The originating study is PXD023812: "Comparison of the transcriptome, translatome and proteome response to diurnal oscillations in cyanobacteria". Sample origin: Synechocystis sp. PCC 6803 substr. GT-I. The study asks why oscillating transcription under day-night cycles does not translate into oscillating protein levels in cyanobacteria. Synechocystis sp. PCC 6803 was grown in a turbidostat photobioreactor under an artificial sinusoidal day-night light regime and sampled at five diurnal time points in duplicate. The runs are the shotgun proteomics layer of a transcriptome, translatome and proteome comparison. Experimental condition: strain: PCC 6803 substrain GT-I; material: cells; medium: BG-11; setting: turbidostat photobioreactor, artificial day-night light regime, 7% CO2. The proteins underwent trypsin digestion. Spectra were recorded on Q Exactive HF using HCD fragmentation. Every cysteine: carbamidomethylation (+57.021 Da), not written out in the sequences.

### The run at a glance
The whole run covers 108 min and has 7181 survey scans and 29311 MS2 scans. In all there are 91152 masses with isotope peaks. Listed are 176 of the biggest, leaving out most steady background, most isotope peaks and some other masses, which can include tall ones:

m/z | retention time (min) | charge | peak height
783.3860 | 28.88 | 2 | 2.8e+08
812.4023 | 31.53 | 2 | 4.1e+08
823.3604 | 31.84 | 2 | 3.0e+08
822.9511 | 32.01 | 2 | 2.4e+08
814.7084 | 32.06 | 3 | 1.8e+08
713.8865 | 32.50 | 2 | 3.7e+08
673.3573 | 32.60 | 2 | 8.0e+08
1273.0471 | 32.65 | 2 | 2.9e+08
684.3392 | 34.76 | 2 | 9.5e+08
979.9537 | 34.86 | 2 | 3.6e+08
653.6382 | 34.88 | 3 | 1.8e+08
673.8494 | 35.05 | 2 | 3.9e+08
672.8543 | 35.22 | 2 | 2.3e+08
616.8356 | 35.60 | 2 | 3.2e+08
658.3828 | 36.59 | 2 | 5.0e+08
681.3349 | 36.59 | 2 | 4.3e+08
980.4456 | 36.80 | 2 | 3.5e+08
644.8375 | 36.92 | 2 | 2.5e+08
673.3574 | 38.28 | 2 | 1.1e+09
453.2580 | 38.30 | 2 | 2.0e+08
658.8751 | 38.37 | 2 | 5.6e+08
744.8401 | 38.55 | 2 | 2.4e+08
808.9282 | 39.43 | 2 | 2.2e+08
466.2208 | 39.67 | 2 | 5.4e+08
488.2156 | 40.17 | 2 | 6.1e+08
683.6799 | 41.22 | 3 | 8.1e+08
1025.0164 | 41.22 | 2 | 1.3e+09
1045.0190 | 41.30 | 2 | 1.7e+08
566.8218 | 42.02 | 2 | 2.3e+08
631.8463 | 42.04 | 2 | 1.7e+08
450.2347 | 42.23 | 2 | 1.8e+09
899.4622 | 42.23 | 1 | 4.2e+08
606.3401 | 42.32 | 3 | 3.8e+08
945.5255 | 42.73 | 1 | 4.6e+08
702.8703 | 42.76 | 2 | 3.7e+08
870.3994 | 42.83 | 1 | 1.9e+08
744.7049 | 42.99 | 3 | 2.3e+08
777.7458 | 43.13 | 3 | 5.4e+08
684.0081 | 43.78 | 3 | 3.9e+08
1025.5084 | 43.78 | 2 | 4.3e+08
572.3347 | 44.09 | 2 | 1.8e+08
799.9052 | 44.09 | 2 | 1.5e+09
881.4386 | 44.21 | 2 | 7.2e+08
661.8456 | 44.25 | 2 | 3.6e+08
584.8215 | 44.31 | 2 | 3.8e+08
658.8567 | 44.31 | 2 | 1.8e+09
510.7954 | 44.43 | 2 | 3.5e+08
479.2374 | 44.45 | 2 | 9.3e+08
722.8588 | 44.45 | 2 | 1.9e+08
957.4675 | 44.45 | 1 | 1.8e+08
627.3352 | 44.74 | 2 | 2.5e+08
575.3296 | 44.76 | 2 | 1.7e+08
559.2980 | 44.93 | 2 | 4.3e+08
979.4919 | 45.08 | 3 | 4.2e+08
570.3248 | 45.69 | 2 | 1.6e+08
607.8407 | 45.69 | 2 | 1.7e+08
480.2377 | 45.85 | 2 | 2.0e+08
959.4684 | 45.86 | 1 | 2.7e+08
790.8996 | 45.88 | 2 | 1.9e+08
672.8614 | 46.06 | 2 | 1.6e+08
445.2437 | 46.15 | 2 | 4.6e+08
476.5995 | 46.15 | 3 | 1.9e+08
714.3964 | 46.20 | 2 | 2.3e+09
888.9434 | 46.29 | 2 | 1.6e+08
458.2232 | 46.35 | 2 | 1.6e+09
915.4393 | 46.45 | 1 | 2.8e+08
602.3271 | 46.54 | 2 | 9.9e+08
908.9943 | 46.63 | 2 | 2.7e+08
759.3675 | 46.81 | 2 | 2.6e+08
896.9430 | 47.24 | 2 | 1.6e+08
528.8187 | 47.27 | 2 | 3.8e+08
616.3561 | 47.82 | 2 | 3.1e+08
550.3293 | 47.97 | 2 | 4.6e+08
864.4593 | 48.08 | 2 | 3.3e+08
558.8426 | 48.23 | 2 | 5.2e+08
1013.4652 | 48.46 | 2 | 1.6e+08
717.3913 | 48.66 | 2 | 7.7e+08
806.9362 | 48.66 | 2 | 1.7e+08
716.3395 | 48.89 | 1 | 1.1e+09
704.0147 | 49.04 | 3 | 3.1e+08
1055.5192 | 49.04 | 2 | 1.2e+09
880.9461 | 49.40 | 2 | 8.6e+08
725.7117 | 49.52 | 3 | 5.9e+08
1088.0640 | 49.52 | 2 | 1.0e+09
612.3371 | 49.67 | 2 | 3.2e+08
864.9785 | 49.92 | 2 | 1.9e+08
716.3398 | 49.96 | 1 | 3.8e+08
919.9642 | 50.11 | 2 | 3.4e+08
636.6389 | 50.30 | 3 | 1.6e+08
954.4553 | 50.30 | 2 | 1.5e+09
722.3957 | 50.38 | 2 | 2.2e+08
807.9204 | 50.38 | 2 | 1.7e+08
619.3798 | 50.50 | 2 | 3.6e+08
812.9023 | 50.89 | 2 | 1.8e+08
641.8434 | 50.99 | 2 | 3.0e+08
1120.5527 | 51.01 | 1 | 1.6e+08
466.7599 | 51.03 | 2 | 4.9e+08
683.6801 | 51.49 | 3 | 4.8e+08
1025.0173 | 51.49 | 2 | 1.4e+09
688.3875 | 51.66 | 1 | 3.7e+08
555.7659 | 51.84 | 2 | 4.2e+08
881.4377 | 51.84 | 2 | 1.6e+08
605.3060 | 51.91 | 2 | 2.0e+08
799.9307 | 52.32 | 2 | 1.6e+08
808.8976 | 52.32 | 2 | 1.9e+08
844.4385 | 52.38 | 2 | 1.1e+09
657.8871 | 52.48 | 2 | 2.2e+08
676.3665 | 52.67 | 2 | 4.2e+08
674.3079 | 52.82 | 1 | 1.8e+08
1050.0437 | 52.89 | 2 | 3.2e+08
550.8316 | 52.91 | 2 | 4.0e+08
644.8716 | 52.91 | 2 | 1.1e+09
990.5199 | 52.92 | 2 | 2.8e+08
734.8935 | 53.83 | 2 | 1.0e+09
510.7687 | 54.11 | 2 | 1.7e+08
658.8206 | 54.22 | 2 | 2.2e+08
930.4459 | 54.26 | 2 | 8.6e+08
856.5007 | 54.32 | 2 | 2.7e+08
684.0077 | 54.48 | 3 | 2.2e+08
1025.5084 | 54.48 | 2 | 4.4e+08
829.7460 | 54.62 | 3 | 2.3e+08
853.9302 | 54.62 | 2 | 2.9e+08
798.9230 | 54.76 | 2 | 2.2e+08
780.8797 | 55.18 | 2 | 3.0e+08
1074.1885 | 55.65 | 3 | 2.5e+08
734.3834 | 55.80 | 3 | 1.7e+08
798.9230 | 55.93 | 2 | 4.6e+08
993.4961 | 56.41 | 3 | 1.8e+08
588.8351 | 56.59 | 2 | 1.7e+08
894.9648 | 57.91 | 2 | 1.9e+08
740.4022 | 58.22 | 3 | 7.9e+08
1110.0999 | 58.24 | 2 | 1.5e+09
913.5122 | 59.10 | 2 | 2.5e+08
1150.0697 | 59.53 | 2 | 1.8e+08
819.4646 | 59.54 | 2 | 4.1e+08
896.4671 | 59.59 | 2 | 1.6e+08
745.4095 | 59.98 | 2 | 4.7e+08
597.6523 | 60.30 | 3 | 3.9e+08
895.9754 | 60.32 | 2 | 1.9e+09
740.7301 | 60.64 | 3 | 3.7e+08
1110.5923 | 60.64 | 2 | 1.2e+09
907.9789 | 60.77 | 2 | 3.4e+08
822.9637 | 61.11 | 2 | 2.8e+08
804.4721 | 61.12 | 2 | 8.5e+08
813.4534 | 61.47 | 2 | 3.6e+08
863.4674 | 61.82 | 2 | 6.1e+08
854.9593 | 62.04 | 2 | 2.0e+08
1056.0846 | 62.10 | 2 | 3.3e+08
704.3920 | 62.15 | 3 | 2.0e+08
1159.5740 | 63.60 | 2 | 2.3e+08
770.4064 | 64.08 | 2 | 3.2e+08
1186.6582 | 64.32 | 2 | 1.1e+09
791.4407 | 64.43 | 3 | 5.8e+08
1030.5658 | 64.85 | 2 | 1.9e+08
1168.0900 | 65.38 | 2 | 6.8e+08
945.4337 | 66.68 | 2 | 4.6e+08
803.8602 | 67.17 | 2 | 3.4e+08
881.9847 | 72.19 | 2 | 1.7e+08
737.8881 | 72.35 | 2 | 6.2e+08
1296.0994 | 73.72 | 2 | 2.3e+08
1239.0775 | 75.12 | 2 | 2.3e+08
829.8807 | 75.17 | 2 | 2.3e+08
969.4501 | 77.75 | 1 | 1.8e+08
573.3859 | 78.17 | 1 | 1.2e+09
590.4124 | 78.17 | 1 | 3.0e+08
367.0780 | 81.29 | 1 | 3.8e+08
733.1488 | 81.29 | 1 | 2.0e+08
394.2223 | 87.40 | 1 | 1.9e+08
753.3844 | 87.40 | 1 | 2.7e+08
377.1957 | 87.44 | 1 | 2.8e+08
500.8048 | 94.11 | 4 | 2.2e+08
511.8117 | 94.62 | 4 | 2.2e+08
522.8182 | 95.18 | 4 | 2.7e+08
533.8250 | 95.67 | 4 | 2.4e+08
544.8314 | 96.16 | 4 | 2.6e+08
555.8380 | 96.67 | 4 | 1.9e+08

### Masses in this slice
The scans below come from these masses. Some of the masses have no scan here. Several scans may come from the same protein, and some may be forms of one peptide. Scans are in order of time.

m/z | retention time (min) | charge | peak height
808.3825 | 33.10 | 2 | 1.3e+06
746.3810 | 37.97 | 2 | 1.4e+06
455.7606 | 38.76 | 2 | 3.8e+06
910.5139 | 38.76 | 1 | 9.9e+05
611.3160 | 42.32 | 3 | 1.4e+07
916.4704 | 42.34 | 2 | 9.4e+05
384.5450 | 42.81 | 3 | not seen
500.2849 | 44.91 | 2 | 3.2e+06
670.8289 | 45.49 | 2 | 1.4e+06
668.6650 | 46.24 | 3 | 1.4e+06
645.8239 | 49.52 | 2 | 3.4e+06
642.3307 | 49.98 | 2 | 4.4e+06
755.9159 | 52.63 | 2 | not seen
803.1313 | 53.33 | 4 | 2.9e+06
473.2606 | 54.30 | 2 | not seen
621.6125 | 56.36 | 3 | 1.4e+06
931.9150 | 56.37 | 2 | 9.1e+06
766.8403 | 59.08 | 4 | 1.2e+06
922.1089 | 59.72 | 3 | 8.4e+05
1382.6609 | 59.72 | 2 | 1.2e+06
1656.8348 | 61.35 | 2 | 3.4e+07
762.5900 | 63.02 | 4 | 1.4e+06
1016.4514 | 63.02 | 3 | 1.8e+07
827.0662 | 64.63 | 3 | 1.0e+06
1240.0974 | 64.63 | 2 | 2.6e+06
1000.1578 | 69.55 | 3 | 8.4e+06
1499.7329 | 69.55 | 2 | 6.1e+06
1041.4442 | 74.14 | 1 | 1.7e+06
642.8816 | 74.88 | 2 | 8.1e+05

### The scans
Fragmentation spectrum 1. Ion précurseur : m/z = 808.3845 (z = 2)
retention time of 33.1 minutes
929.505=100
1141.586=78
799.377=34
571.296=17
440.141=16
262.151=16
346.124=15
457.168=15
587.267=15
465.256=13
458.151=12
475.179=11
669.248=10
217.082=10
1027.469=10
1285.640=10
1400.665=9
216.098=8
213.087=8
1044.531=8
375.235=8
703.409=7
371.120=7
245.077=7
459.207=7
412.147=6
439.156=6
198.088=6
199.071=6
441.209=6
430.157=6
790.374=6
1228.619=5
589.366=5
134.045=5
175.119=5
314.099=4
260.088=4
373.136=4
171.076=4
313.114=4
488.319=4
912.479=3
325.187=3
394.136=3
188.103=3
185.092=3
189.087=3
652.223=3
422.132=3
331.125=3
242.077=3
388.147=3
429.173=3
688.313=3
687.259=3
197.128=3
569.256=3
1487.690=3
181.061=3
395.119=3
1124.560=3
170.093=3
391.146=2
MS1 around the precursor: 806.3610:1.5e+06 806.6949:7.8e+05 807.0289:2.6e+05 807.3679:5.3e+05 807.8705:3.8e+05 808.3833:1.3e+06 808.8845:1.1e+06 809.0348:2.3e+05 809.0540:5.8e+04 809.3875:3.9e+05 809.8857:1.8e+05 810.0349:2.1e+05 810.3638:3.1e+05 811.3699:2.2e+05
Identified fragments: y1 +R = 175.119 | y2 +S = 262.151 | y3 +I = 375.235 | y4 +L = 488.319 | y5 +T = 589.366 | y6 +N = 703.409 | y8 +PE = 929.505 | y8++ = 465.256 | y9 +D = 1044.531 | y10 +P = 1141.586 | y10++ = 571.296 | y11 +S = 1228.619 | y12 +G = 1285.640 | y13 +D = 1400.665 | y14 +S = 1487.690 | b2 +QS = 216.098 | b3 +D = 331.125 | b4 +G = 388.147 | b5 +S = 475.179 | b7 +PD = 687.259 | y8-NH3 = 912.479 | y10-NH3 = 1124.560 | b2-H2O = 198.088 | b2-NH3 = 199.071 | b3-H2O = 313.114 | b3-NH3 = 314.099 | b4-NH3 = 371.120 | b5-H2O = 457.168 | b5-NH3 = 458.151 | b7-H2O = 669.248 | a2 = 188.103 | prec-H2O++ = 799.377 | int(SP) = 185.092 | int(PD) = 213.087 | int(SDG-H2O) = 242.077 | int(SDG) = 260.088
Leading candidate: QSDGSPDPENTLISR
Estimated confidence: 99%

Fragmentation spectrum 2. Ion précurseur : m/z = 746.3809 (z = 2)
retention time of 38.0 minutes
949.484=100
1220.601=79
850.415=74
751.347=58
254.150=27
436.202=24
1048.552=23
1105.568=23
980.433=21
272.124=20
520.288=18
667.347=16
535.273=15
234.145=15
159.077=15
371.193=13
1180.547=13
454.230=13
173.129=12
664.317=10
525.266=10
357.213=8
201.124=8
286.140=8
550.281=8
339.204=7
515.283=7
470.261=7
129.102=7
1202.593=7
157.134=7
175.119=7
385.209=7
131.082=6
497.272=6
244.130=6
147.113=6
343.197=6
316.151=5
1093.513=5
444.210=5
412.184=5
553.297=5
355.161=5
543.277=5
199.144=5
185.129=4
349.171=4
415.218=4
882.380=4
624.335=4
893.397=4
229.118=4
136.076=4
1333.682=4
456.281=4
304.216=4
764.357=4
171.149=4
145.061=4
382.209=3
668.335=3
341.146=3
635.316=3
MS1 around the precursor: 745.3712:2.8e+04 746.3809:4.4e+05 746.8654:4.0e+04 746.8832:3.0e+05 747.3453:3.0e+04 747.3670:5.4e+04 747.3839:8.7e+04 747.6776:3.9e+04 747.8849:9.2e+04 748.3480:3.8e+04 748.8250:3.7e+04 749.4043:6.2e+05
Identified fragments: y1 +K = 147.113 | y2 +S = 234.145 | y3 +D = 349.171 | y4 +S = 436.202 | y5 +V = 535.273 | y6 +E = 664.317 | y7 +S = 751.347 | y8 +V = 850.415 | y9 +V = 949.484 | y10 +V = 1048.552 | y11 +G = 1105.568 | y12 +N[Deamidated] = 1220.601 | y13 +L = 1333.682 | y13++ = 667.347 | b2 +AS = 159.077 | b5 +LN[Deamidated]G = 444.210 | b6 +V = 543.277 | y1-H2O = 129.102 | y12-H2O = 1202.593 | b3-H2O = 254.150 | b6-H2O = 525.266 | b7-H2O = 624.335 | a2 = 131.082 | a6 = 515.283 | int(VV-CO) = 171.149 | int(SL-CO) = 173.129 | int(VV) = 199.144 | int(SL) = 201.124 | int(LN[Deamidated]) = 229.118 | int(N[Deamidated]GV) = 272.124 | int(LN[Deamidated]G) = 286.140 | int(SLN[Deamidated]) = 316.151 | int(N[Deamidated]GVV) = 371.193 | int(LN[Deamidated]GV) = 385.209 | int(VVSE) = 415.218
Leading candidate: ASLN[Deamidated]GVVVSEVSDSK
Estimated confidence: 99%

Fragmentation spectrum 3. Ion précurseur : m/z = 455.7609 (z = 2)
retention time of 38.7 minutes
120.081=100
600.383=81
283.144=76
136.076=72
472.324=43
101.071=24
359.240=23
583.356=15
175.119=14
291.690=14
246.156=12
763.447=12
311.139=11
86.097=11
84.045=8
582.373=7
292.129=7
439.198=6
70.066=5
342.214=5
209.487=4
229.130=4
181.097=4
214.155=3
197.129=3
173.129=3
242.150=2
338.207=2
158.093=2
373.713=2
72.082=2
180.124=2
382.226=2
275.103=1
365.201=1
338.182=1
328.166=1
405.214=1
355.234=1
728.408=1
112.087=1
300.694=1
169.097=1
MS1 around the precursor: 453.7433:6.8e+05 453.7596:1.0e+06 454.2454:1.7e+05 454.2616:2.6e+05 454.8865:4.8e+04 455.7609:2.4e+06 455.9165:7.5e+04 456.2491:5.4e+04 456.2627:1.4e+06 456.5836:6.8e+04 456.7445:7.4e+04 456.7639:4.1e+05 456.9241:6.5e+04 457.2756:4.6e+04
Identified fragments: y1 +R = 175.119 | y2 +A = 246.156 | y3 +L = 359.240 | y4 +I = 472.324 | y5 +Q = 600.383 | y5++ = 300.694 | y6 +Y = 763.447 | y6++ = 382.226 | b2 +FY = 311.139 | b3 +Q = 439.198 | y1-NH3 = 158.093 | y2-NH3 = 229.130 | y3-NH3 = 342.214 | y5-NH3 = 583.356 | y6-NH3++ = 373.713 | a2 = 283.144 | int(QI-CO) = 214.155 | int(QI) = 242.150 | int(YQ) = 292.129 | int(QIL) = 355.234 | int(YQI) = 405.214 | imm Q-NH3 = 84.045 | imm L/I = 86.097 | imm Q = 101.071 | imm R-NH3 = 112.087 | imm F = 120.081 | imm Y = 136.076
Leading candidate: FYQILAR
Estimated confidence: 99%

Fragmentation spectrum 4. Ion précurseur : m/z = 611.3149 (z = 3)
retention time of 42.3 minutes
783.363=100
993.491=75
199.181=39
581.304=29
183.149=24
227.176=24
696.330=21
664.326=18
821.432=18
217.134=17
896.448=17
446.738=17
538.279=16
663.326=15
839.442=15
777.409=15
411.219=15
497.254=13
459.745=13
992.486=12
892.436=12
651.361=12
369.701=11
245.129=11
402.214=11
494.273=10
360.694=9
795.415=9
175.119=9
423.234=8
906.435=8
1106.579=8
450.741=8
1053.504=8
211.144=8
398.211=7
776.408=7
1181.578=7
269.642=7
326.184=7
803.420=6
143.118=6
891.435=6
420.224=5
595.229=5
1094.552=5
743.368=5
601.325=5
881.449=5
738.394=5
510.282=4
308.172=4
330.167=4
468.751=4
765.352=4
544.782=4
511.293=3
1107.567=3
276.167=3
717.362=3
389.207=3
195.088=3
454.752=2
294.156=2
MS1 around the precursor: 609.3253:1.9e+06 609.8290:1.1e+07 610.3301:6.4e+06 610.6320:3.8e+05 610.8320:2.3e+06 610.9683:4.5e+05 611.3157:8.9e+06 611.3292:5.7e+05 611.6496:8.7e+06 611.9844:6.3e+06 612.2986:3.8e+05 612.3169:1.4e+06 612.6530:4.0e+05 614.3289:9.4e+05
Identified fragments: y1 +R = 175.119 | y2 +T = 276.167 | y3 +F = 423.234 | y4 +A = 494.273 | y5 +S = 581.304 | y6 +D = 696.330 | y7 +S = 783.363 | y8 +I = 896.448 | y9 +P = 993.491 | y9++ = 497.254 | y10 +T = 1094.552 | y11 +S = 1181.578 | b2 +PF = 245.129 | b5 +VGH = 538.279 | b5++ = 269.642 | b6 +L = 651.361 | b6++ = 326.184 | b7 +S = 738.394 | b7++ = 369.701 | b8 +T = 839.442 | b8++ = 420.224 | b9++ +P = 468.751 | y7-H2O = 765.352 | b7-H2O++ = 360.694 | b8-H2O = 821.432 | b8-H2O++ = 411.219 | b9-H2O++ = 459.745 | a2 = 217.134 | a5 = 510.282 | int(PI-CO) = 183.149 | int(GH) = 195.088 | int(PI) = 211.144 | int(VGH) = 294.156 | int(GHL) = 308.172
Leading candidate: PFVGHLSTPISDSAFTR
Estimated confidence: 99%

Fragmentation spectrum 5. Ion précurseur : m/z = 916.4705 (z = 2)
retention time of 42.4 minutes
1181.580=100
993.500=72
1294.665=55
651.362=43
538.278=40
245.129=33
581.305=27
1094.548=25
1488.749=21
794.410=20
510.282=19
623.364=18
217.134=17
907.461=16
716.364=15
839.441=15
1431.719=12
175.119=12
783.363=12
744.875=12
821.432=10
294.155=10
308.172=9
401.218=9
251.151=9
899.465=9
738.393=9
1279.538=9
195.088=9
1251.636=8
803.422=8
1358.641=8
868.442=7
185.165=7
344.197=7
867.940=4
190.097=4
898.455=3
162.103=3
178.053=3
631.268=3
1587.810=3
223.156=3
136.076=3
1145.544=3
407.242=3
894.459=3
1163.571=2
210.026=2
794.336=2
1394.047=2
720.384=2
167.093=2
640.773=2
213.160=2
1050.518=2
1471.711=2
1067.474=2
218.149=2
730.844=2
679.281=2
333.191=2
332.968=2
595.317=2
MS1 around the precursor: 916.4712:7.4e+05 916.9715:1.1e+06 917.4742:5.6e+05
The same neutral mass as scan 4, in a different charge state and at about the same time. Recurring here: scan 4's b7, b8, y1, y5, y7, y9, y10 and y11.
Identified fragments: y1 +R = 175.119 | y5 = 581.305 | y7 +SD = 783.363 | y9 +PI = 993.500 | y10 +T = 1094.548 | y11 +S = 1181.580 | y12 +L = 1294.665 | y13 +H = 1431.719 | y13++ = 716.364 | y14 +G = 1488.749 | y14++ = 744.875 | y15 +V = 1587.810 | y15++ = 794.410 | y16++ +F = 867.940 | b2 +PF = 245.129 | b3 +V = 344.197 | b4 +G = 401.218 | b5 +H = 538.278 | b6 +L = 651.362 | b7 +S = 738.393 | b8 +T = 839.441 | b12 = 1251.636 | y11-H2O = 1163.571 | y14-NH3 = 1471.711 | b7-H2O = 720.384 | b8-H2O = 821.432 | a2 = 217.134 | a5 = 510.282 | a6 = 623.364 | prec-H2O++ = 907.461 | int(GH-CO) = 167.093 | int(GH) = 195.088 | int(HL-CO) = 223.156 | int(HL) = 251.151 | int(VGH) = 294.155 | int(GHL) = 308.172 | int(VGHL) = 407.242 | y16++ 13C = 868.442
Leading candidate: PFVGHLSTPISDSAFTR
Estimated confidence: 99%

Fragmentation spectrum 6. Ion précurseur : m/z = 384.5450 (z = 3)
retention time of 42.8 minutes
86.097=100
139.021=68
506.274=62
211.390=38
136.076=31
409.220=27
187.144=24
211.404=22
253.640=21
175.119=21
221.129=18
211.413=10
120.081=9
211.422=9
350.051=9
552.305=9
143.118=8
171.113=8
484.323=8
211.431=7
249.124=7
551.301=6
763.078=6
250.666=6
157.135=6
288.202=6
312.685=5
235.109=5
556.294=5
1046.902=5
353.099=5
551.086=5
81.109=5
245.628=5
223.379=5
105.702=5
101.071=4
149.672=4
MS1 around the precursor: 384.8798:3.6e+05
Identified fragments: y1 +R = 175.119 | y3 +AY = 409.220 | y4 +P = 506.274 | y4++ = 253.640 | b2 +TF = 249.124 | a2 = 221.129 | int(IG-CO) = 143.118 | int(IG) = 171.113 | int(AY) = 235.109 | imm L/I = 86.097 | imm F = 120.081 | imm Y = 136.076
Leading candidate: TFIGNLPAYR
Estimated confidence: 90%

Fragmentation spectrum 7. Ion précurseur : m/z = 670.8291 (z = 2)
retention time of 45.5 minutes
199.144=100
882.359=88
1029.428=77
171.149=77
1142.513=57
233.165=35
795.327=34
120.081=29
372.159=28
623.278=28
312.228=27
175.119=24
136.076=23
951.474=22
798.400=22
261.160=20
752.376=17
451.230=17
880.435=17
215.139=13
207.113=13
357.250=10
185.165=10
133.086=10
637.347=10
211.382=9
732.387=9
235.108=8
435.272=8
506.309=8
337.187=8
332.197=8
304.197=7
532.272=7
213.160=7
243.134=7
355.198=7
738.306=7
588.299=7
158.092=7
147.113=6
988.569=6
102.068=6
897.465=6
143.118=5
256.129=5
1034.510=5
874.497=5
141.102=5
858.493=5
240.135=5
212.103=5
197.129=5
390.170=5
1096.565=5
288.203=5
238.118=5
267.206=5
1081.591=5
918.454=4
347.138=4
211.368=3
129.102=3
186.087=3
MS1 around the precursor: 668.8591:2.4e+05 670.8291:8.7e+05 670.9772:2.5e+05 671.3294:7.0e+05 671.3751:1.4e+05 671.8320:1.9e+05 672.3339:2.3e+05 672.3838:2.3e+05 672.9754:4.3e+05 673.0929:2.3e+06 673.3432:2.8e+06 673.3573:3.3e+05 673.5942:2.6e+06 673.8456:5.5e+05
Identified fragments: y1 +R = 175.119 | y3 +FE = 451.230 | y5 +GD = 623.278 | y6 +D = 738.306 | y7 +G = 795.327 | y8 +S = 882.359 | y9 +F = 1029.428 | y10 +L = 1142.513 | b2 +VV = 199.144 | b3 +L = 312.228 | y1-NH3 = 158.092 | a2 = 171.149 | int(VL-CO) = 185.165 | int(FS-CO) = 207.113 | int(VL) = 213.160 | int(LF-CO) = 233.165 | int(FS) = 235.108 | int(LF) = 261.160 | imm F = 120.081
Leading candidate: VVLFSGDGDFER
Estimated confidence: 99%

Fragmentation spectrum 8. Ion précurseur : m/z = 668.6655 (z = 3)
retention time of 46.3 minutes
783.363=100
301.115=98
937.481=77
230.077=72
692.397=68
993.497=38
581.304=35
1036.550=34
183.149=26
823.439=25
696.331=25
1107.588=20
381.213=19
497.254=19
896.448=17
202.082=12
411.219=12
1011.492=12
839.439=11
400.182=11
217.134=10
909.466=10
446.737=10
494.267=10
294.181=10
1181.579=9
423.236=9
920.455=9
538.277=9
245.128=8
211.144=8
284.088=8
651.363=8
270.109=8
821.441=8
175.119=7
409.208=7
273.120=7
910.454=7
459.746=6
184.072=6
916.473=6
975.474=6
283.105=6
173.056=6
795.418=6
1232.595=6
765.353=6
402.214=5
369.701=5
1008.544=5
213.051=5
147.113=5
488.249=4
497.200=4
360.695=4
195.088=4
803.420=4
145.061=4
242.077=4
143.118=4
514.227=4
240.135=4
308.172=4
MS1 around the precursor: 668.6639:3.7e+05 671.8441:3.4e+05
Against scan 5, the neutral mass is about 172.05 Da heavier. Recurring here: that scan's y1, y5, y7, y9 and y11. Shifted by that mass: that scan's b8 to 1011.492 (b10 here).
Identified fragments: y1 +R = 175.119 | y3 +FT = 423.236 | y5 +SA = 581.304 | y6 +D = 696.331 | y7 +S = 783.363 | y8 +I = 896.448 | y9 +P = 993.497 | y9++ = 497.254 | y11 +ST = 1181.579 | y17++ = 916.473 | b2 +GD = 173.056 | b3 +P = 270.109 | b10 = 1011.492 | y7-H2O = 765.353 | y9-H2O++ = 488.249 | a2 = 145.061 | int(GHL) = 308.172 | int(PFVGH) = 538.277 | int(PFVGHL) = 651.363
Leading candidate: GDPFVGHLSTPISDSAFTR
Estimated confidence: 99%

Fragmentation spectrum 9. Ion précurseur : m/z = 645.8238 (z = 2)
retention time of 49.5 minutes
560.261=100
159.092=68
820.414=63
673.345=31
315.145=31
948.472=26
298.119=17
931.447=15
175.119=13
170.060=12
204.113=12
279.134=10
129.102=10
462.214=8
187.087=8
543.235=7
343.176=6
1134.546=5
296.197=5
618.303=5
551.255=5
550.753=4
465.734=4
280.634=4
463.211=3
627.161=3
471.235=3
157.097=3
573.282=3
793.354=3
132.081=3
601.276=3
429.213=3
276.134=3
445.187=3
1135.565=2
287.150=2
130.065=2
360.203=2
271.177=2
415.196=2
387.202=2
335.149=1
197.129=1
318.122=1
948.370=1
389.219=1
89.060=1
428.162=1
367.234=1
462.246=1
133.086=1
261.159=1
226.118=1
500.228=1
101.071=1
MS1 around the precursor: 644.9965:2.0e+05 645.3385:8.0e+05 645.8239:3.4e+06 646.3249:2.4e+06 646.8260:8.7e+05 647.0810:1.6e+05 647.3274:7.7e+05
Identified fragments: y1 +R = 175.119 | y2 +C = 335.149 | y3 +Q = 463.211 | y4 +P = 560.261 | y5 +I = 673.345 | y6 +F = 820.414 | y7 +Q = 948.472 | y8 +W = 1134.546 | b2 +GV = 157.097 | b3 +W = 343.176 | b4 +Q = 471.235 | b5 +F = 618.303 | y2-NH3 = 318.122 | y4-NH3 = 543.235 | y7-NH3 = 931.447 | b5-NH3 = 601.276 | a2 = 129.102 | int(PQ) = 226.118 | int(FI) = 261.159 | int(QF) = 276.134 | int(WQ-CO) = 287.150 | int(WQ) = 315.145 | int(QFI) = 389.219 | int(WQF) = 462.214 | imm Q = 101.071 | imm W = 159.092
Leading candidate: GVWQFIPQCR
Estimated confidence: 99%

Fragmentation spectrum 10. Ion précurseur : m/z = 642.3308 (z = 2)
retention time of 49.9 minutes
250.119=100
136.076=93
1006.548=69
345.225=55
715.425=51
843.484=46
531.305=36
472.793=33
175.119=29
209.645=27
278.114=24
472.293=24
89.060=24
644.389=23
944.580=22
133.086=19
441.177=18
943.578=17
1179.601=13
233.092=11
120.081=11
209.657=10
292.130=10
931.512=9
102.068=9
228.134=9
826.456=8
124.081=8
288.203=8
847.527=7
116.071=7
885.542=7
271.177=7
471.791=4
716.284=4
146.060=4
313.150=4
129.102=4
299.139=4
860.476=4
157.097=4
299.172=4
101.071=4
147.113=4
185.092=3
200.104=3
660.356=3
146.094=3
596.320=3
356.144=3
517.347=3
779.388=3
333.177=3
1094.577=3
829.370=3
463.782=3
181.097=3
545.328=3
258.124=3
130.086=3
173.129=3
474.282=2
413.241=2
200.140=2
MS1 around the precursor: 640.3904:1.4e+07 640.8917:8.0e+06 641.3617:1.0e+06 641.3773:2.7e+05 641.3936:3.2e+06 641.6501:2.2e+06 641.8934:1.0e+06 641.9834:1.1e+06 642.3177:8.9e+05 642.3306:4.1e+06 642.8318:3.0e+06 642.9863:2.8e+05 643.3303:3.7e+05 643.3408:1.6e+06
Identified fragments: y1 +R = 175.119 | y2 +L = 288.203 | y3 +W = 474.282 | y4 +G = 531.305 | y5 +I = 644.389 | y6 +A = 715.425 | y7 +Q = 843.484 | y8 +Y = 1006.548 | b2 +NY = 278.114 | b3 +Y = 441.177 | y2-NH3 = 271.177 | y7-NH3 = 826.456 | a2 = 250.119 | int(QA) = 200.104 | int(YQ) = 292.130 | imm Q = 101.071 | imm Y = 136.076
Leading candidate: NYYQAIGWLR
Estimated confidence: 99%

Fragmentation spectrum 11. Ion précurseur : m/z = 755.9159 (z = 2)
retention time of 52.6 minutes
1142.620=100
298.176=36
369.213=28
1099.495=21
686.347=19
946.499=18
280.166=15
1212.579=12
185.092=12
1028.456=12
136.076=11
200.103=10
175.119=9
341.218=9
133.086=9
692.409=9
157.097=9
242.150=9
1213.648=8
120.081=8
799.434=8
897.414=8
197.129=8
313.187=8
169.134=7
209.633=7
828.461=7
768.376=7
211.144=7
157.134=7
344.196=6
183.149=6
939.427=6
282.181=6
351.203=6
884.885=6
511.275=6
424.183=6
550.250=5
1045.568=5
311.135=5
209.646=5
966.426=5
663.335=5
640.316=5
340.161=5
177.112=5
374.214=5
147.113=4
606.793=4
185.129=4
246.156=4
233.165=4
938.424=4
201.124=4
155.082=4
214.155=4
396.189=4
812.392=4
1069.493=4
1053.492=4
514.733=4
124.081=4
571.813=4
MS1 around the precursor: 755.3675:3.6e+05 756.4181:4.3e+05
Identified fragments: y1 +R = 175.119 | y6 = 686.347 | y7 +L = 799.434 | y8 +F = 946.499 | y9 +V = 1045.568 | y10 +P = 1142.620 | y10++ = 571.813 | y11 +A = 1213.648 | b2 +SP = 185.092 | b3 +L = 298.176 | b4 +A = 369.213 | b3-H2O = 280.166 | b4-H2O = 351.203 | a2 = 157.097 | a4 = 341.218 | int(LA-CO) = 157.134 | int(PV-CO) = 169.134 | int(PL-CO) = 183.149 | int(LA) = 185.129 | int(PV) = 197.129 | int(PL) = 211.144 | int(PLA) = 282.181 | int(PVF) = 344.196 | imm F = 120.081
Leading candidate: SPLAPVFLPEEGVR
Estimated confidence: 99%

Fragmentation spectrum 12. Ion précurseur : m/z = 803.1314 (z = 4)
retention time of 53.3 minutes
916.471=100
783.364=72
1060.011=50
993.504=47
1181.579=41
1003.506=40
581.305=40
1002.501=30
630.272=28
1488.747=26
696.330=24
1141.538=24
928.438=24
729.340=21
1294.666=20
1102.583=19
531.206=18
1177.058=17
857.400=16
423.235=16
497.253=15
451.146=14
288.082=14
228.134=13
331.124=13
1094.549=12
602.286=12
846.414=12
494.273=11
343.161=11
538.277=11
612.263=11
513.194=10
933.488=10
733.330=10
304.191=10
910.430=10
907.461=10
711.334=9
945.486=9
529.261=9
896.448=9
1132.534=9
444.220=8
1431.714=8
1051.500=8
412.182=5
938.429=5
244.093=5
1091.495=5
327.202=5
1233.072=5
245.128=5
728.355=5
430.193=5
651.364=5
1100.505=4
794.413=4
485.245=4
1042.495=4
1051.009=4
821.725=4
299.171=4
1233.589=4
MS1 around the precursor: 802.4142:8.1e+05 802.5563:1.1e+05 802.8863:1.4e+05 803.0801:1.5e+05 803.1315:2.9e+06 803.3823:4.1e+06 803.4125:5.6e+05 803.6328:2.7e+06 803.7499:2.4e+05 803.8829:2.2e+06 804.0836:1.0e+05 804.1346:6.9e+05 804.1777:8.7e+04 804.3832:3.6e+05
Compared with scan 8, the neutral mass is about 1205.52 Da heavier. Shared peaks include that scan's y5, y6, y7, y8, y9, y9++, y11 and y17++.
Identified fragments: y3 +FTR = 423.235 | y4 +A = 494.273 | y5 +S = 581.305 | y6 +D = 696.330 | y7 +S = 783.364 | y8 +I = 896.448 | y9 +P = 993.504 | y9++ = 497.253 | y10 +T = 1094.549 | y11 +S = 1181.579 | y12 +L = 1294.666 | y13 +H = 1431.714 | y14 +G = 1488.747 | y15++ +V = 794.413 | y17++ +PF = 916.471 | y19++ +GD = 1002.501 | y20++ +N[Deamidated] = 1060.011 | y21++ +Y = 1141.538 | y22++ +A = 1177.058 | b5 = 531.206 | b6 +V = 630.272 | b7 +V = 729.340 | b8 +Q = 857.400 | b9 +A = 928.438 | b10 +Y = 1091.495 | y17-H2O++ = 907.461 | y20-H2O++ = 1051.009 | y20-NH3++ = 1051.500 | y21-H2O++ = 1132.534 | b5-H2O = 513.194 | b6-H2O = 612.263 | b7-H2O = 711.334 | b9-H2O = 910.430 | b21-NH3++ = 1100.505 | int(QV) = 228.134 | int(N[Deamidated]Q) = 244.093 | int(PF) = 245.128 | int(N[Deamidated]GD) = 288.082 | int(VQA) = 299.171 | int(QVV) = 327.202 | int(SN[Deamidated]Q) = 331.124 | int(N[Deamidated]QV) = 343.161 | int(SN[Deamidated]QV) = 430.193 | int(YN[Deamidated]GD) = 451.146 | int(PFVGH) = 538.277 | int(PFVGHL) = 651.364
Leading candidate: AESN[Deamidated]QVVQAYN[Deamidated]GDPFVGHLSTPISDSAFTR
Estimated confidence: 80%
Runners-up: AESNQ[Deamidated]VVQAYN[Deamidated]GDPFVGHLSTPISDSAFTR (prob. 15%)

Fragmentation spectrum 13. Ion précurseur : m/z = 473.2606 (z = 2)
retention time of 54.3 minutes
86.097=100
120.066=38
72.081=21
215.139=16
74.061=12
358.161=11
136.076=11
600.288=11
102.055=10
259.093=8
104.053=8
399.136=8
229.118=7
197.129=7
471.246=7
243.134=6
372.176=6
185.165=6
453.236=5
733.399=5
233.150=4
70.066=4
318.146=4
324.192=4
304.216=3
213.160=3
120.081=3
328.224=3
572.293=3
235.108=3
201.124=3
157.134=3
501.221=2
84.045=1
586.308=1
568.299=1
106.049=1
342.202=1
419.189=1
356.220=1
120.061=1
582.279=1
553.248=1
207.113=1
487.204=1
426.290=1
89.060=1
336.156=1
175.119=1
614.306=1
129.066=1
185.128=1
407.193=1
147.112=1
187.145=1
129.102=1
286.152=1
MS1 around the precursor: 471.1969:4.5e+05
Identified fragments: y1 +T = 120.066 | y2 +L = 233.150 | b2 +EI = 243.134 | b3 +V = 342.202 | b4 +E = 471.246 | b5 +E = 600.288 | y3-H2O = 328.224 | y5-H2O = 586.308 | b3-H2O = 324.192 | b4-H2O = 453.236 | b5-H2O = 582.279 | a1 = 102.055 | a2 = 215.139 | a5 = 572.293 | int(IV-CO) = 185.165 | int(VE-CO) = 201.124 | int(IV) = 213.160 | int(VE) = 229.118 | int(EE) = 259.093 | int(EIL) = 356.220 | int(VEE) = 358.161 | int(EEI) = 372.176 | imm V = 72.081 | imm T = 74.061 | imm E-H2O = 84.045 | imm L/I = 86.097
Leading candidate: EIVEEILT
Estimated confidence: 99%

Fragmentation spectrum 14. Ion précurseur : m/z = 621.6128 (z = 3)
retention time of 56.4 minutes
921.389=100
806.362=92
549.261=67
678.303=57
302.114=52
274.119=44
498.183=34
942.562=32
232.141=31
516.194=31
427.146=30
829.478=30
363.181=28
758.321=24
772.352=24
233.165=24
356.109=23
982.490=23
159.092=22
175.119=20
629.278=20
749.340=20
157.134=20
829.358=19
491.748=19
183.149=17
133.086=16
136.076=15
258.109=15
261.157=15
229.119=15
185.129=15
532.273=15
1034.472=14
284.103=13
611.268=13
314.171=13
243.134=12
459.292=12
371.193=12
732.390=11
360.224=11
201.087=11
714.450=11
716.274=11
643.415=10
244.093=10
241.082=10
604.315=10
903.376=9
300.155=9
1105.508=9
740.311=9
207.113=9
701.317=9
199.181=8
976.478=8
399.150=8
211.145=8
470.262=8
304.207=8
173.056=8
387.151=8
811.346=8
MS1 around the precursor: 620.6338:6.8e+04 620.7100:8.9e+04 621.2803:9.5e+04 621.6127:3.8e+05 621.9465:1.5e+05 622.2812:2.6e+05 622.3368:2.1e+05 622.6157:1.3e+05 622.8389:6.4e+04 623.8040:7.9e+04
Identified fragments: y1 +R = 175.119 | y2 +G = 232.141 | y3 +M = 363.181 | y4 +W = 549.261 | y5 +E = 678.303 | y6 +A = 749.340 | y7 +G = 806.362 | y8 +D = 921.389 | y9 +L = 1034.472 | y10 +A = 1105.508 | b5 = 516.194 | b6 +I = 629.278 | b7 +E = 758.321 | b8 +A = 829.358 | y8-H2O = 903.376 | b2-H2O = 241.082 | b3-H2O = 356.109 | b4-H2O = 427.146 | b5-H2O = 498.183 | b6-H2O = 611.268 | b7-H2O = 740.311 | b8-H2O = 811.346 | int(AI-CO) = 157.134 | int(DG) = 173.056 | int(AI) = 185.129 | int(EA) = 201.087 | int(LD) = 229.119 | int(IE) = 243.134 | int(DGA) = 244.093 | int(DAA) = 258.109 | int(ALD) = 300.155 | int(AIE) = 314.171 | int(DAAI) = 371.193 | int(EDAA) = 387.151 | imm W = 159.092
Leading candidate: EEDAAIEALDGAEWMGR
Estimated confidence: 99%

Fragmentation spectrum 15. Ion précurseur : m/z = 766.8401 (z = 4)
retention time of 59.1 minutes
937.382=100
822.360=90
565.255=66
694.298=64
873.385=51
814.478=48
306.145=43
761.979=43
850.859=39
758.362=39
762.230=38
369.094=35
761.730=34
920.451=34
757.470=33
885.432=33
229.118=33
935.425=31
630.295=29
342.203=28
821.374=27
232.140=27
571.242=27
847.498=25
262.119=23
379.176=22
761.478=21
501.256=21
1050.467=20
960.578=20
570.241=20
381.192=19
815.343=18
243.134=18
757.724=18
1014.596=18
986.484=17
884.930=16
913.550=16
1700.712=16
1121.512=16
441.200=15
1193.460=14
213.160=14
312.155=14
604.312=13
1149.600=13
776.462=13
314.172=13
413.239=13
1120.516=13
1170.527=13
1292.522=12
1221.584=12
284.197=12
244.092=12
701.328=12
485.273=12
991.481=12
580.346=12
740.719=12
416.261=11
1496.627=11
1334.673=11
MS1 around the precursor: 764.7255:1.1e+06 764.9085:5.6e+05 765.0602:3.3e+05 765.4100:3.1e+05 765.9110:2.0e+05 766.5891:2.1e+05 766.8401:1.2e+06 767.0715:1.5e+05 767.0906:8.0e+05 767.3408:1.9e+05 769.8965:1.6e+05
Identified fragments: y2 +GR = 232.140 | y3 +M[Oxidation] = 379.176 | y4 +W = 565.255 | y5 +E = 694.298 | y7 +GA = 822.360 | y8 +D = 937.382 | y9 +L = 1050.467 | y10 +A = 1121.512 | b3 +GFG = 262.119 | b15++ = 815.343 | b16 +A = 1700.712 | b16++ = 850.859 | y4-CH4SO = 501.256 | y5-CH4SO = 630.295 | y7-CH4SO = 758.362 | y8-CH4SO = 873.385 | int(DGA) = 244.092 | int(AIE) = 314.172
Leading candidate: GFGFVEMSSDKEEDAAIEALDGAEWM[Oxidation]GR via the M+1 peak
Estimated confidence: 90%

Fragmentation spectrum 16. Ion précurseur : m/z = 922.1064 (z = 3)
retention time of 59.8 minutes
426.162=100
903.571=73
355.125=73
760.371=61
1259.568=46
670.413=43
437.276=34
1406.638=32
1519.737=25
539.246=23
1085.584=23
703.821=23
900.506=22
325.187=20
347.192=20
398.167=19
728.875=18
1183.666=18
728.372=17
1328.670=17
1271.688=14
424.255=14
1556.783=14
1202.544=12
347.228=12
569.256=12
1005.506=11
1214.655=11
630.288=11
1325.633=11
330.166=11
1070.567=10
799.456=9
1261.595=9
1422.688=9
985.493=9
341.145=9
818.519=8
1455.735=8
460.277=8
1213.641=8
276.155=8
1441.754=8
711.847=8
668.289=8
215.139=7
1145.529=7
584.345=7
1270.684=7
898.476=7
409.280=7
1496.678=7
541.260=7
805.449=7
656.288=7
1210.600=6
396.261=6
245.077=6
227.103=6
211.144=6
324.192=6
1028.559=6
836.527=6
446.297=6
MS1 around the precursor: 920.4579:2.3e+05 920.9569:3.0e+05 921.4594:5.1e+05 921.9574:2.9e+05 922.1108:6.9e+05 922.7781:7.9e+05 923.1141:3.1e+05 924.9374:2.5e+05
Identified fragments: y2 +EK = 276.155 | y3 +A = 347.192 | y4 +L = 460.277 | y6 +PL = 670.413 | y7 +E = 799.456 | y8 +T = 900.506 | y9 +Q = 1028.559 | y10 +G = 1085.584 | y11 +Q = 1213.641 | y12 +D = 1328.670 | y13 +L = 1441.754 | y14 +D = 1556.783 | y18++ = 1005.506 | b3 +[Gln->pyro-Glu]-QEN = 355.125 | b4 +A = 426.162 | b5 +L = 539.246 | b6 +E = 668.289 | y3-NH3 = 330.166 | a4 = 398.167 | int(PEN) = 341.145 | int(PENLD) = 569.256
Leading candidate: [Gln->pyro-Glu]-QENALESPENLDLDQGQTEPLLAEK
Estimated confidence: 99%

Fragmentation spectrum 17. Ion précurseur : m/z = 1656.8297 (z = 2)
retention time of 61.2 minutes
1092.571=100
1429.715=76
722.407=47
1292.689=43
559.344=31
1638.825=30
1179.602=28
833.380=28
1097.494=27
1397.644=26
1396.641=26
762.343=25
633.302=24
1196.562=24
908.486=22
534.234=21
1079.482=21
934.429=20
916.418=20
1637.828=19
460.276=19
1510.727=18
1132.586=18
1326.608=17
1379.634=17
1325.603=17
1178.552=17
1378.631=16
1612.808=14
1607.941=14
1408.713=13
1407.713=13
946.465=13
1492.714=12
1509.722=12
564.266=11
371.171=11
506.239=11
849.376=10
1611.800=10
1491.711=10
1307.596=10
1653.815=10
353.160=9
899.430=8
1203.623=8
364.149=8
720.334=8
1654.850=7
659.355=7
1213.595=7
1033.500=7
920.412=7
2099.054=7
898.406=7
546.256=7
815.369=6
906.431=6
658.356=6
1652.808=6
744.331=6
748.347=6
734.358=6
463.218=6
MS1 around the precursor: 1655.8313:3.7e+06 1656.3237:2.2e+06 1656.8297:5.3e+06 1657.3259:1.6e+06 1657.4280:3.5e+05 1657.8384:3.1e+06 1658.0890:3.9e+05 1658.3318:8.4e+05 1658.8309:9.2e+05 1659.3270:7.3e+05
Identified fragments: y11 = 1132.586 | y12 +A = 1203.623 | y14 +PE = 1429.715 | y21 = 2099.054 | b8 = 899.430 | b11 +TNV = 1213.595 | b10-NH3 = 1097.494 | b11-NH3 = 1196.562
Leading candidate: TPETDLLETNVAAADDLIPEAPANTTLDTTAK via the M+1 peak
Estimated confidence: 60%

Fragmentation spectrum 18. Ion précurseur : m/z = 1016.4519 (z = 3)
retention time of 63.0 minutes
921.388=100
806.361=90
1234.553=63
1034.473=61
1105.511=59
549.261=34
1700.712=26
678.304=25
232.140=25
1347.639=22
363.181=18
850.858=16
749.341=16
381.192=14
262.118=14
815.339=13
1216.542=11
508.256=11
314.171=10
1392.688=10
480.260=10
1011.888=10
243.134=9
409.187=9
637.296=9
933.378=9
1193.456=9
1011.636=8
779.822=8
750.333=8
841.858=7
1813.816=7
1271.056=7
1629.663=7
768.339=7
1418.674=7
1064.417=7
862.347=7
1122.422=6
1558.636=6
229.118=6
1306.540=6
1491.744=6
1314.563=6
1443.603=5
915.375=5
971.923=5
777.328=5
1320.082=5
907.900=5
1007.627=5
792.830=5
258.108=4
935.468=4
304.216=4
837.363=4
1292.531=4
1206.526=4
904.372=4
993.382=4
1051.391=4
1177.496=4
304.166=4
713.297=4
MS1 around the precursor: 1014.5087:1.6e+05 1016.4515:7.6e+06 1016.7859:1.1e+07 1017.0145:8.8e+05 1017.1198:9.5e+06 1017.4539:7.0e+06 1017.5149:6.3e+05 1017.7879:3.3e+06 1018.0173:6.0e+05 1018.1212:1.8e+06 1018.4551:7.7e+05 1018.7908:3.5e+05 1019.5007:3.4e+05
Compared with scan 14, the neutral mass is about 1184.52 Da heavier. Shared peaks include that scan's y3, y4, y5, y6, y7, y8, y9 and y10. Moved by the same mass: that scan's b5 to 1700.712 (b16 here).
Identified fragments: y2 +GR = 232.140 | y3 +M = 363.181 | y4 +W = 549.261 | y5 +E = 678.304 | y6 +A = 749.341 | y7 +G = 806.361 | y8 +D = 921.388 | y9 +L = 1034.473 | y10 +A = 1105.511 | y11 +E = 1234.553 | y12 +I = 1347.639 | y13 +A = 1418.674 | y24++ = 1320.082 | b3 +GFG = 262.118 | b4 +F = 409.187 | b5 +V = 508.256 | b6 +E = 637.296 | b7 +M = 768.339 | b12 = 1314.563 | b13 +E = 1443.603 | b14 +D = 1558.636 | b14++ = 779.822 | b15 +A = 1629.663 | b15++ = 815.339 | b16 +A = 1700.712 | b16++ = 850.858 | b18++ +IE = 971.923 | y11-H2O = 1216.542 | b7-H2O = 750.333 | b8-H2O = 837.363 | b13-H2O++ = 713.297 | b16-H2O++ = 841.858 | a4 = 381.192 | a5 = 480.260 | int(VE) = 229.118 | int(IE) = 243.134 | int(DAA) = 258.108 | int(GFV) = 304.166 | int(AIE) = 314.171
Leading candidate: GFGFVEMSSDKEEDAAIEALDGAEWMGR
Estimated confidence: 99%

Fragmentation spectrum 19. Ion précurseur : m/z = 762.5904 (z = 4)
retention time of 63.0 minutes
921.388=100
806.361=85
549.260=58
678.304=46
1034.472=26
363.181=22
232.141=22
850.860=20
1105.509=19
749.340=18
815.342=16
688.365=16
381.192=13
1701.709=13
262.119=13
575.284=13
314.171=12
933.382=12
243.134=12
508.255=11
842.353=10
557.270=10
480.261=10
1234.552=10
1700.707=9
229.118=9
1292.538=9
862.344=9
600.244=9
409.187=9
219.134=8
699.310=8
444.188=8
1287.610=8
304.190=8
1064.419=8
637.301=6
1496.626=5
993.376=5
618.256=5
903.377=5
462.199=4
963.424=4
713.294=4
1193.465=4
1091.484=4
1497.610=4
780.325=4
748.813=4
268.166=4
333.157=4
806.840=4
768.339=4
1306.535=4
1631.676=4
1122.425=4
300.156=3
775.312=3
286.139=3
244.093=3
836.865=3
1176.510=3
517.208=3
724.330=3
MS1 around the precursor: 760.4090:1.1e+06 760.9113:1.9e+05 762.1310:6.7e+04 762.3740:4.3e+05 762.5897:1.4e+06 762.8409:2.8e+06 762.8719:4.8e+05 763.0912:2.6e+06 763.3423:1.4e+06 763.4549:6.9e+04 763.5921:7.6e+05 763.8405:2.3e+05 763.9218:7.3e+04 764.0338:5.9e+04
Same neutral mass as scan 18, in a different charge state and at about the same time. Shared peaks include scan 18's y4, y5, y6, y7, y8, y9, y10 and y11.
Identified fragments: y2 +GR = 232.141 | y3 +M = 363.181 | y4 +W = 549.260 | y5 +E = 678.304 | y6 +A = 749.340 | y7 +G = 806.361 | y8 +D = 921.388 | y9 +L = 1034.472 | y10 +A = 1105.509 | y11 +E = 1234.552 | b3 +GFG = 262.119 | b4 +F = 409.187 | b5 +V = 508.255 | b6 +E = 637.301 | b7 +M = 768.339 | b15++ = 815.342 | b16 +A = 1700.707 | b16++ = 850.860 | y8-H2O = 903.377 | b16-NH3++ = 842.353 | a4 = 381.192 | a5 = 480.261 | int(VE) = 229.118 | int(IE) = 243.134 | int(DGA) = 244.093 | int(LDG) = 286.139 | int(ALD) = 300.156 | int(AIE) = 314.171 | int(GAEW) = 444.188 | b16 13C = 1701.709
Leading candidate: GFGFVEMSSDKEEDAAIEALDGAEWMGR
Estimated confidence: 99%

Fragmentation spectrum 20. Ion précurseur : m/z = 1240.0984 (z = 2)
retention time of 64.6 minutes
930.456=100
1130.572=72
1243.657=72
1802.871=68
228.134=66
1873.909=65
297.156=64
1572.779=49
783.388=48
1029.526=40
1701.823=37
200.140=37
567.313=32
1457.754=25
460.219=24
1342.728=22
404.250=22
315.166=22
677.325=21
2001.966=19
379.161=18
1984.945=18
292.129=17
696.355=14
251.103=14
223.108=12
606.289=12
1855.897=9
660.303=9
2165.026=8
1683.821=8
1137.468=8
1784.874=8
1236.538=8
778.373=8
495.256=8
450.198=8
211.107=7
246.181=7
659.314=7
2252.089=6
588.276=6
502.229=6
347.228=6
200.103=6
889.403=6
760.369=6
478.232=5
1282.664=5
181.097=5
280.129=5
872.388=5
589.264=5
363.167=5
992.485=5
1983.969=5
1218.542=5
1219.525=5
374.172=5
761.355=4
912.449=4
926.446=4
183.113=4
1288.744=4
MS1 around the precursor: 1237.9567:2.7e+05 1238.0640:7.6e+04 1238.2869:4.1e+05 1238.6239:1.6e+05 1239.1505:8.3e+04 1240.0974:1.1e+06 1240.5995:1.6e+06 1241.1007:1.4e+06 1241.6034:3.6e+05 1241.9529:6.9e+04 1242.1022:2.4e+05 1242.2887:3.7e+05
Identified fragments: y2 +VK = 246.181 | y3 +T = 347.228 | y4 +G = 404.250 | y5 +Y = 567.313 | y6 +E = 696.355 | y7 +S = 783.388 | y8 +F = 930.456 | y9 +V = 1029.526 | y10 +T = 1130.572 | y11 +L = 1243.657 | y12 +V = 1342.728 | y13 +D = 1457.754 | y14 +D = 1572.779 | y15 +E = 1701.823 | y16 +T = 1802.871 | y17 +A = 1873.909 | y18 +Q = 2001.966 | y19 +Y = 2165.026 | b2 +NL = 228.134 | b3 +S = 315.166 | b4 +Y = 478.232 | b5 +Q = 606.289 | b6 +A = 677.325 | b7 +T = 778.373 | b10 +EDD = 1137.468 | b11 +V = 1236.538 | y8-H2O = 912.449 | y15-H2O = 1683.821 | y16-H2O = 1784.874 | y17-H2O = 1855.897 | y18-H2O = 1983.969 | y18-NH3 = 1984.945 | y18-H2O++ = 992.485 | b2-NH3 = 211.107 | b3-H2O = 297.156 | b4-H2O = 460.219 | b5-H2O = 588.276 | b5-NH3 = 589.264 | b6-H2O = 659.314 | b6-NH3 = 660.303 | b7-H2O = 760.369 | b8-H2O = 889.403 | a2 = 200.140 | int(QA) = 200.103 | int(SY-CO) = 223.108 | int(SY) = 251.103 | int(YQ) = 292.129 | int(YQA) = 363.167 | int(SYQ) = 379.161 | int(SYQA) = 450.198
Leading candidate: NLSYQATEDDVLTVFSEYGTVK
Estimated confidence: 99%

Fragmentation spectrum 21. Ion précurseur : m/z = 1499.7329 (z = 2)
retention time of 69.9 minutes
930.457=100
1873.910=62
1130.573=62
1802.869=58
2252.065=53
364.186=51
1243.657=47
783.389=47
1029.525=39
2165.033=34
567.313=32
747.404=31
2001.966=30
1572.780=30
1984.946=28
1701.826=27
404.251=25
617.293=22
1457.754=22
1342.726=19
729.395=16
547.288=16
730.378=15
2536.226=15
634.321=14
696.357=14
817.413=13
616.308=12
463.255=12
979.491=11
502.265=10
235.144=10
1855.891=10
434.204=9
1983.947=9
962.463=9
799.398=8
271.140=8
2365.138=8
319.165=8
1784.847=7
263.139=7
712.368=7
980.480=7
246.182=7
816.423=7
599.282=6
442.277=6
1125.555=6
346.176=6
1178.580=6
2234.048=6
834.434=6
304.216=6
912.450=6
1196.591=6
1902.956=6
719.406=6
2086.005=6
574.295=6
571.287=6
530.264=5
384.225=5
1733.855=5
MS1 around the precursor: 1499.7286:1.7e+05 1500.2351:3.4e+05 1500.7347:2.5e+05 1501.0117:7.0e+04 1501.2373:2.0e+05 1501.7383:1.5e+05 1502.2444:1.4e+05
Compared with scan 20, the neutral mass is about 519.27 Da heavier. The peaks in common include scan 20's y12, y13, y14, y15, y16, y17, y18 and y19. Shifted by that mass: that scan's b2 to 747.404 (b7 here), b3 to 834.434 (b8 here), b5 to 1125.555 (b10 here), b6 to 1196.591 (b11 here).
Identified fragments: y2 +VK = 246.182 | y4 +GT = 404.251 | y5 +Y = 567.313 | y6 +E = 696.357 | y7 +S = 783.389 | y8 +F = 930.457 | y9 +V = 1029.525 | y10 +T = 1130.573 | y11 +L = 1243.657 | y12 +V = 1342.726 | y13 +D = 1457.754 | y14 +D = 1572.780 | y15 +E = 1701.826 | y16 +T = 1802.869 | y17 +A = 1873.910 | y18 +Q = 2001.966 | y19 +Y = 2165.033 | y20 +S = 2252.065 | y21 +L = 2365.138 | y23 +GN = 2536.226 | b3 +SIY = 364.186 | b4 +V = 463.255 | b6 +GN = 634.321 | b7 +L = 747.404 | b8 +S = 834.434 | b10 +YQ = 1125.555 | b11 +A = 1196.591 | y8-H2O = 912.450 | y16-H2O = 1784.847 | y17-H2O = 1855.891 | y18-H2O = 1983.947 | y18-NH3 = 1984.946 | y20-H2O = 2234.048 | b3-H2O = 346.176 | b5-H2O = 502.265 | b6-H2O = 616.308 | b6-NH3 = 617.293 | b7-H2O = 729.395 | b7-NH3 = 730.378 | b8-H2O = 816.423 | b8-NH3 = 817.413 | b9-H2O = 979.491 | b9-NH3 = 980.480 | b11-H2O = 1178.580 | a7 = 719.406 | int(YV-CO) = 235.144 | int(YV) = 263.139 | int(VGN) = 271.140 | int(VGNL) = 384.225 | int(YVGN) = 434.204
Leading candidate: SIYVGNLSYQATEDDVLTVFSEYGTVK
Estimated confidence: 99%

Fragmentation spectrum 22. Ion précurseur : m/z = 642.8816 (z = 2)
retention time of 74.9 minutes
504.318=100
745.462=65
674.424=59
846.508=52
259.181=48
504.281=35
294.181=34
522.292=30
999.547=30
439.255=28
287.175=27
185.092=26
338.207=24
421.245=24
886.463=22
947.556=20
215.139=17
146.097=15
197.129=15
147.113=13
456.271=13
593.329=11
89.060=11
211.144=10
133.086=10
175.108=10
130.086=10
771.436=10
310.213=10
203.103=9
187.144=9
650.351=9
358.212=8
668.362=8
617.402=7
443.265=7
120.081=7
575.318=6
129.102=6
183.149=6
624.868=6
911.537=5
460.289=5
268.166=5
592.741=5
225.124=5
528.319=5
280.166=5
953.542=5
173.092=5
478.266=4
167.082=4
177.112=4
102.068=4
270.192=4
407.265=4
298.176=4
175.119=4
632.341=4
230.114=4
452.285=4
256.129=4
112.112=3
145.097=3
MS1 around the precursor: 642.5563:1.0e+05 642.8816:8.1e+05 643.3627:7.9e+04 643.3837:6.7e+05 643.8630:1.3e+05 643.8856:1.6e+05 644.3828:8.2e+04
Identified fragments: y1 +K = 147.113 | y2 +F = 294.181 | y3 +L = 407.265 | y4 +P = 504.318 | y5 +L = 617.402 | y6 +G = 674.424 | y7 +A = 745.462 | y8 +T = 846.508 | y9 +T = 947.556 | b2 +[Gln->pyro-Glu]-QL = 225.124 | b3 +L = 338.207 | b4 +T = 439.255 | b7 +TAG = 668.362 | y1-H2O = 129.102 | y1-NH3 = 130.086 | b4-H2O = 421.245 | b5-H2O = 522.292 | b6-H2O = 593.329 | b7-H2O = 650.351 | a2 = 197.129 | a3 = 310.213 | int(TA-CO) = 145.097 | int(TA) = 173.092 | int(TT-CO) = 175.108 | int(LP-CO) = 183.149 | int(TT-H2O) = 185.092 | int(LT-CO) = 187.144 | int(TT) = 203.103 | int(LP) = 211.144 | int(LT) = 215.139 | int(TAG) = 230.114 | int(GLP) = 268.166 | int(PLF) = 358.212 | imm F = 120.081
Leading candidate: [Gln->pyro-Glu]-QLLTTAGLPLFK
Estimated confidence: 99%

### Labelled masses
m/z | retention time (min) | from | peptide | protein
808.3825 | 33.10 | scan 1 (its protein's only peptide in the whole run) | QSDGSPDPENTLISR | Sll1532 protein (P74351) (rests on one peptide)
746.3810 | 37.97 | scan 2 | ASLN[Deamidated]GVVVSEVSDSK | ParA family chromosome partitioning protein (Q6YRW8)
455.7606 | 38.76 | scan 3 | FYQILAR | Sll0518 protein (Q55466)
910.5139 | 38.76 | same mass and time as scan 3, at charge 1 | FYQILAR | Sll0518 protein (Q55466)
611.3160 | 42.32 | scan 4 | PFVGHLSTPISDSAFTR | psaL
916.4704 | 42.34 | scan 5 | PFVGHLSTPISDSAFTR | psaL
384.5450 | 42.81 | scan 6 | TFIGNLPAYR | psaL
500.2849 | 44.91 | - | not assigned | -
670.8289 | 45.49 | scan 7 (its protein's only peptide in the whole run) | VVLFSGDGDFER | Slr0755 protein (P74640) (rests on one peptide)
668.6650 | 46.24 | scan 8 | GDPFVGHLSTPISDSAFTR | psaL
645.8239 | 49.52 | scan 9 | GVWQFIPQCR | Sll0518 protein (Q55466)
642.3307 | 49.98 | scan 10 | NYYQAIGWLR | Sll0518 protein (Q55466)
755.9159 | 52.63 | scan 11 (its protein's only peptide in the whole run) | SPLAPVFLPEEGVR | Sll1004 protein (P73024) (rests on one peptide)
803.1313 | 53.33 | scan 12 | AESN[Deamidated]QVVQAYN[Deamidated]GDPFVGHLSTPISDSAFTR (site uncertain) | psaL
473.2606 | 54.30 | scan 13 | EIVEEILT | ParA family chromosome partitioning protein (Q6YRW8)
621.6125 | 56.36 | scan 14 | EEDAAIEALDGAEWMGR | RNA-binding protein (P73557)
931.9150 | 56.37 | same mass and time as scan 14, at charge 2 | EEDAAIEALDGAEWMGR | RNA-binding protein (P73557)
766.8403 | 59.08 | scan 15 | GFGFVEMSSDKEEDAAIEALDGAEWM[Oxidation]GR via the M+1 peak | RNA-binding protein (P73557)
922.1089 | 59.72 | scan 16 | [Gln->pyro-Glu]-QENALESPENLDLDQGQTEPLLAEK | Sll0518 protein (Q55466)
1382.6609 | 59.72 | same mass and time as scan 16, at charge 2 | [Gln->pyro-Glu]-QENALESPENLDLDQGQTEPLLAEK | Sll0518 protein (Q55466)
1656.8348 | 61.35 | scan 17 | TPETDLLETNVAAADDLIPEAPANTTLDTTAK via the M+1 peak (uncertain) | Sll0518 protein (Q55466), if the peptide is right
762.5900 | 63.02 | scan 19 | GFGFVEMSSDKEEDAAIEALDGAEWMGR | RNA-binding protein (P73557)
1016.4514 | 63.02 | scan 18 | GFGFVEMSSDKEEDAAIEALDGAEWMGR | RNA-binding protein (P73557)
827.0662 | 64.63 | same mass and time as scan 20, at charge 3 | NLSYQATEDDVLTVFSEYGTVK | RNA-binding protein (P73557)
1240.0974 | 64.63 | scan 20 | NLSYQATEDDVLTVFSEYGTVK | RNA-binding protein (P73557)
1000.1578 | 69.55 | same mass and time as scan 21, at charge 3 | SIYVGNLSYQATEDDVLTVFSEYGTVK | RNA-binding protein (P73557)
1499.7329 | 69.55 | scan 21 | SIYVGNLSYQATEDDVLTVFSEYGTVK | RNA-binding protein (P73557)
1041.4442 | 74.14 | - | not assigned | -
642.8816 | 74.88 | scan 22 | [Gln->pyro-Glu]-QLLTTAGLPLFK | ParA family chromosome partitioning protein (Q6YRW8)

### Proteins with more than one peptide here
- Scans 2, 13 and 22: 3 peptides of ParA family chromosome partitioning protein (sll6036, Q6YRW8). These scans cover residues 143-154, 166-180 and 194-201 of its 201 residues.
- Scans 3, 9, 10 and 16: 4 peptides of Sll0518 protein (sll0518, Q55466). These scans cover residues 85-94, 170-179, 224-230 and 278-302 of its 385 residues. Scan 17 may belong here too.
- Scans 4, 5, 6, 8 and 12: 4 peptides of Photosystem I reaction center subunit XI (psaL, P37277). These scans cover residues 2-41 of its 157 residues.
- Scans 14, 15, 18, 19, 20 and 21: 4 peptides of RNA-binding protein (ssr1480, P73557). These scans cover residues 2-28 and 43-70 of its 83 residues.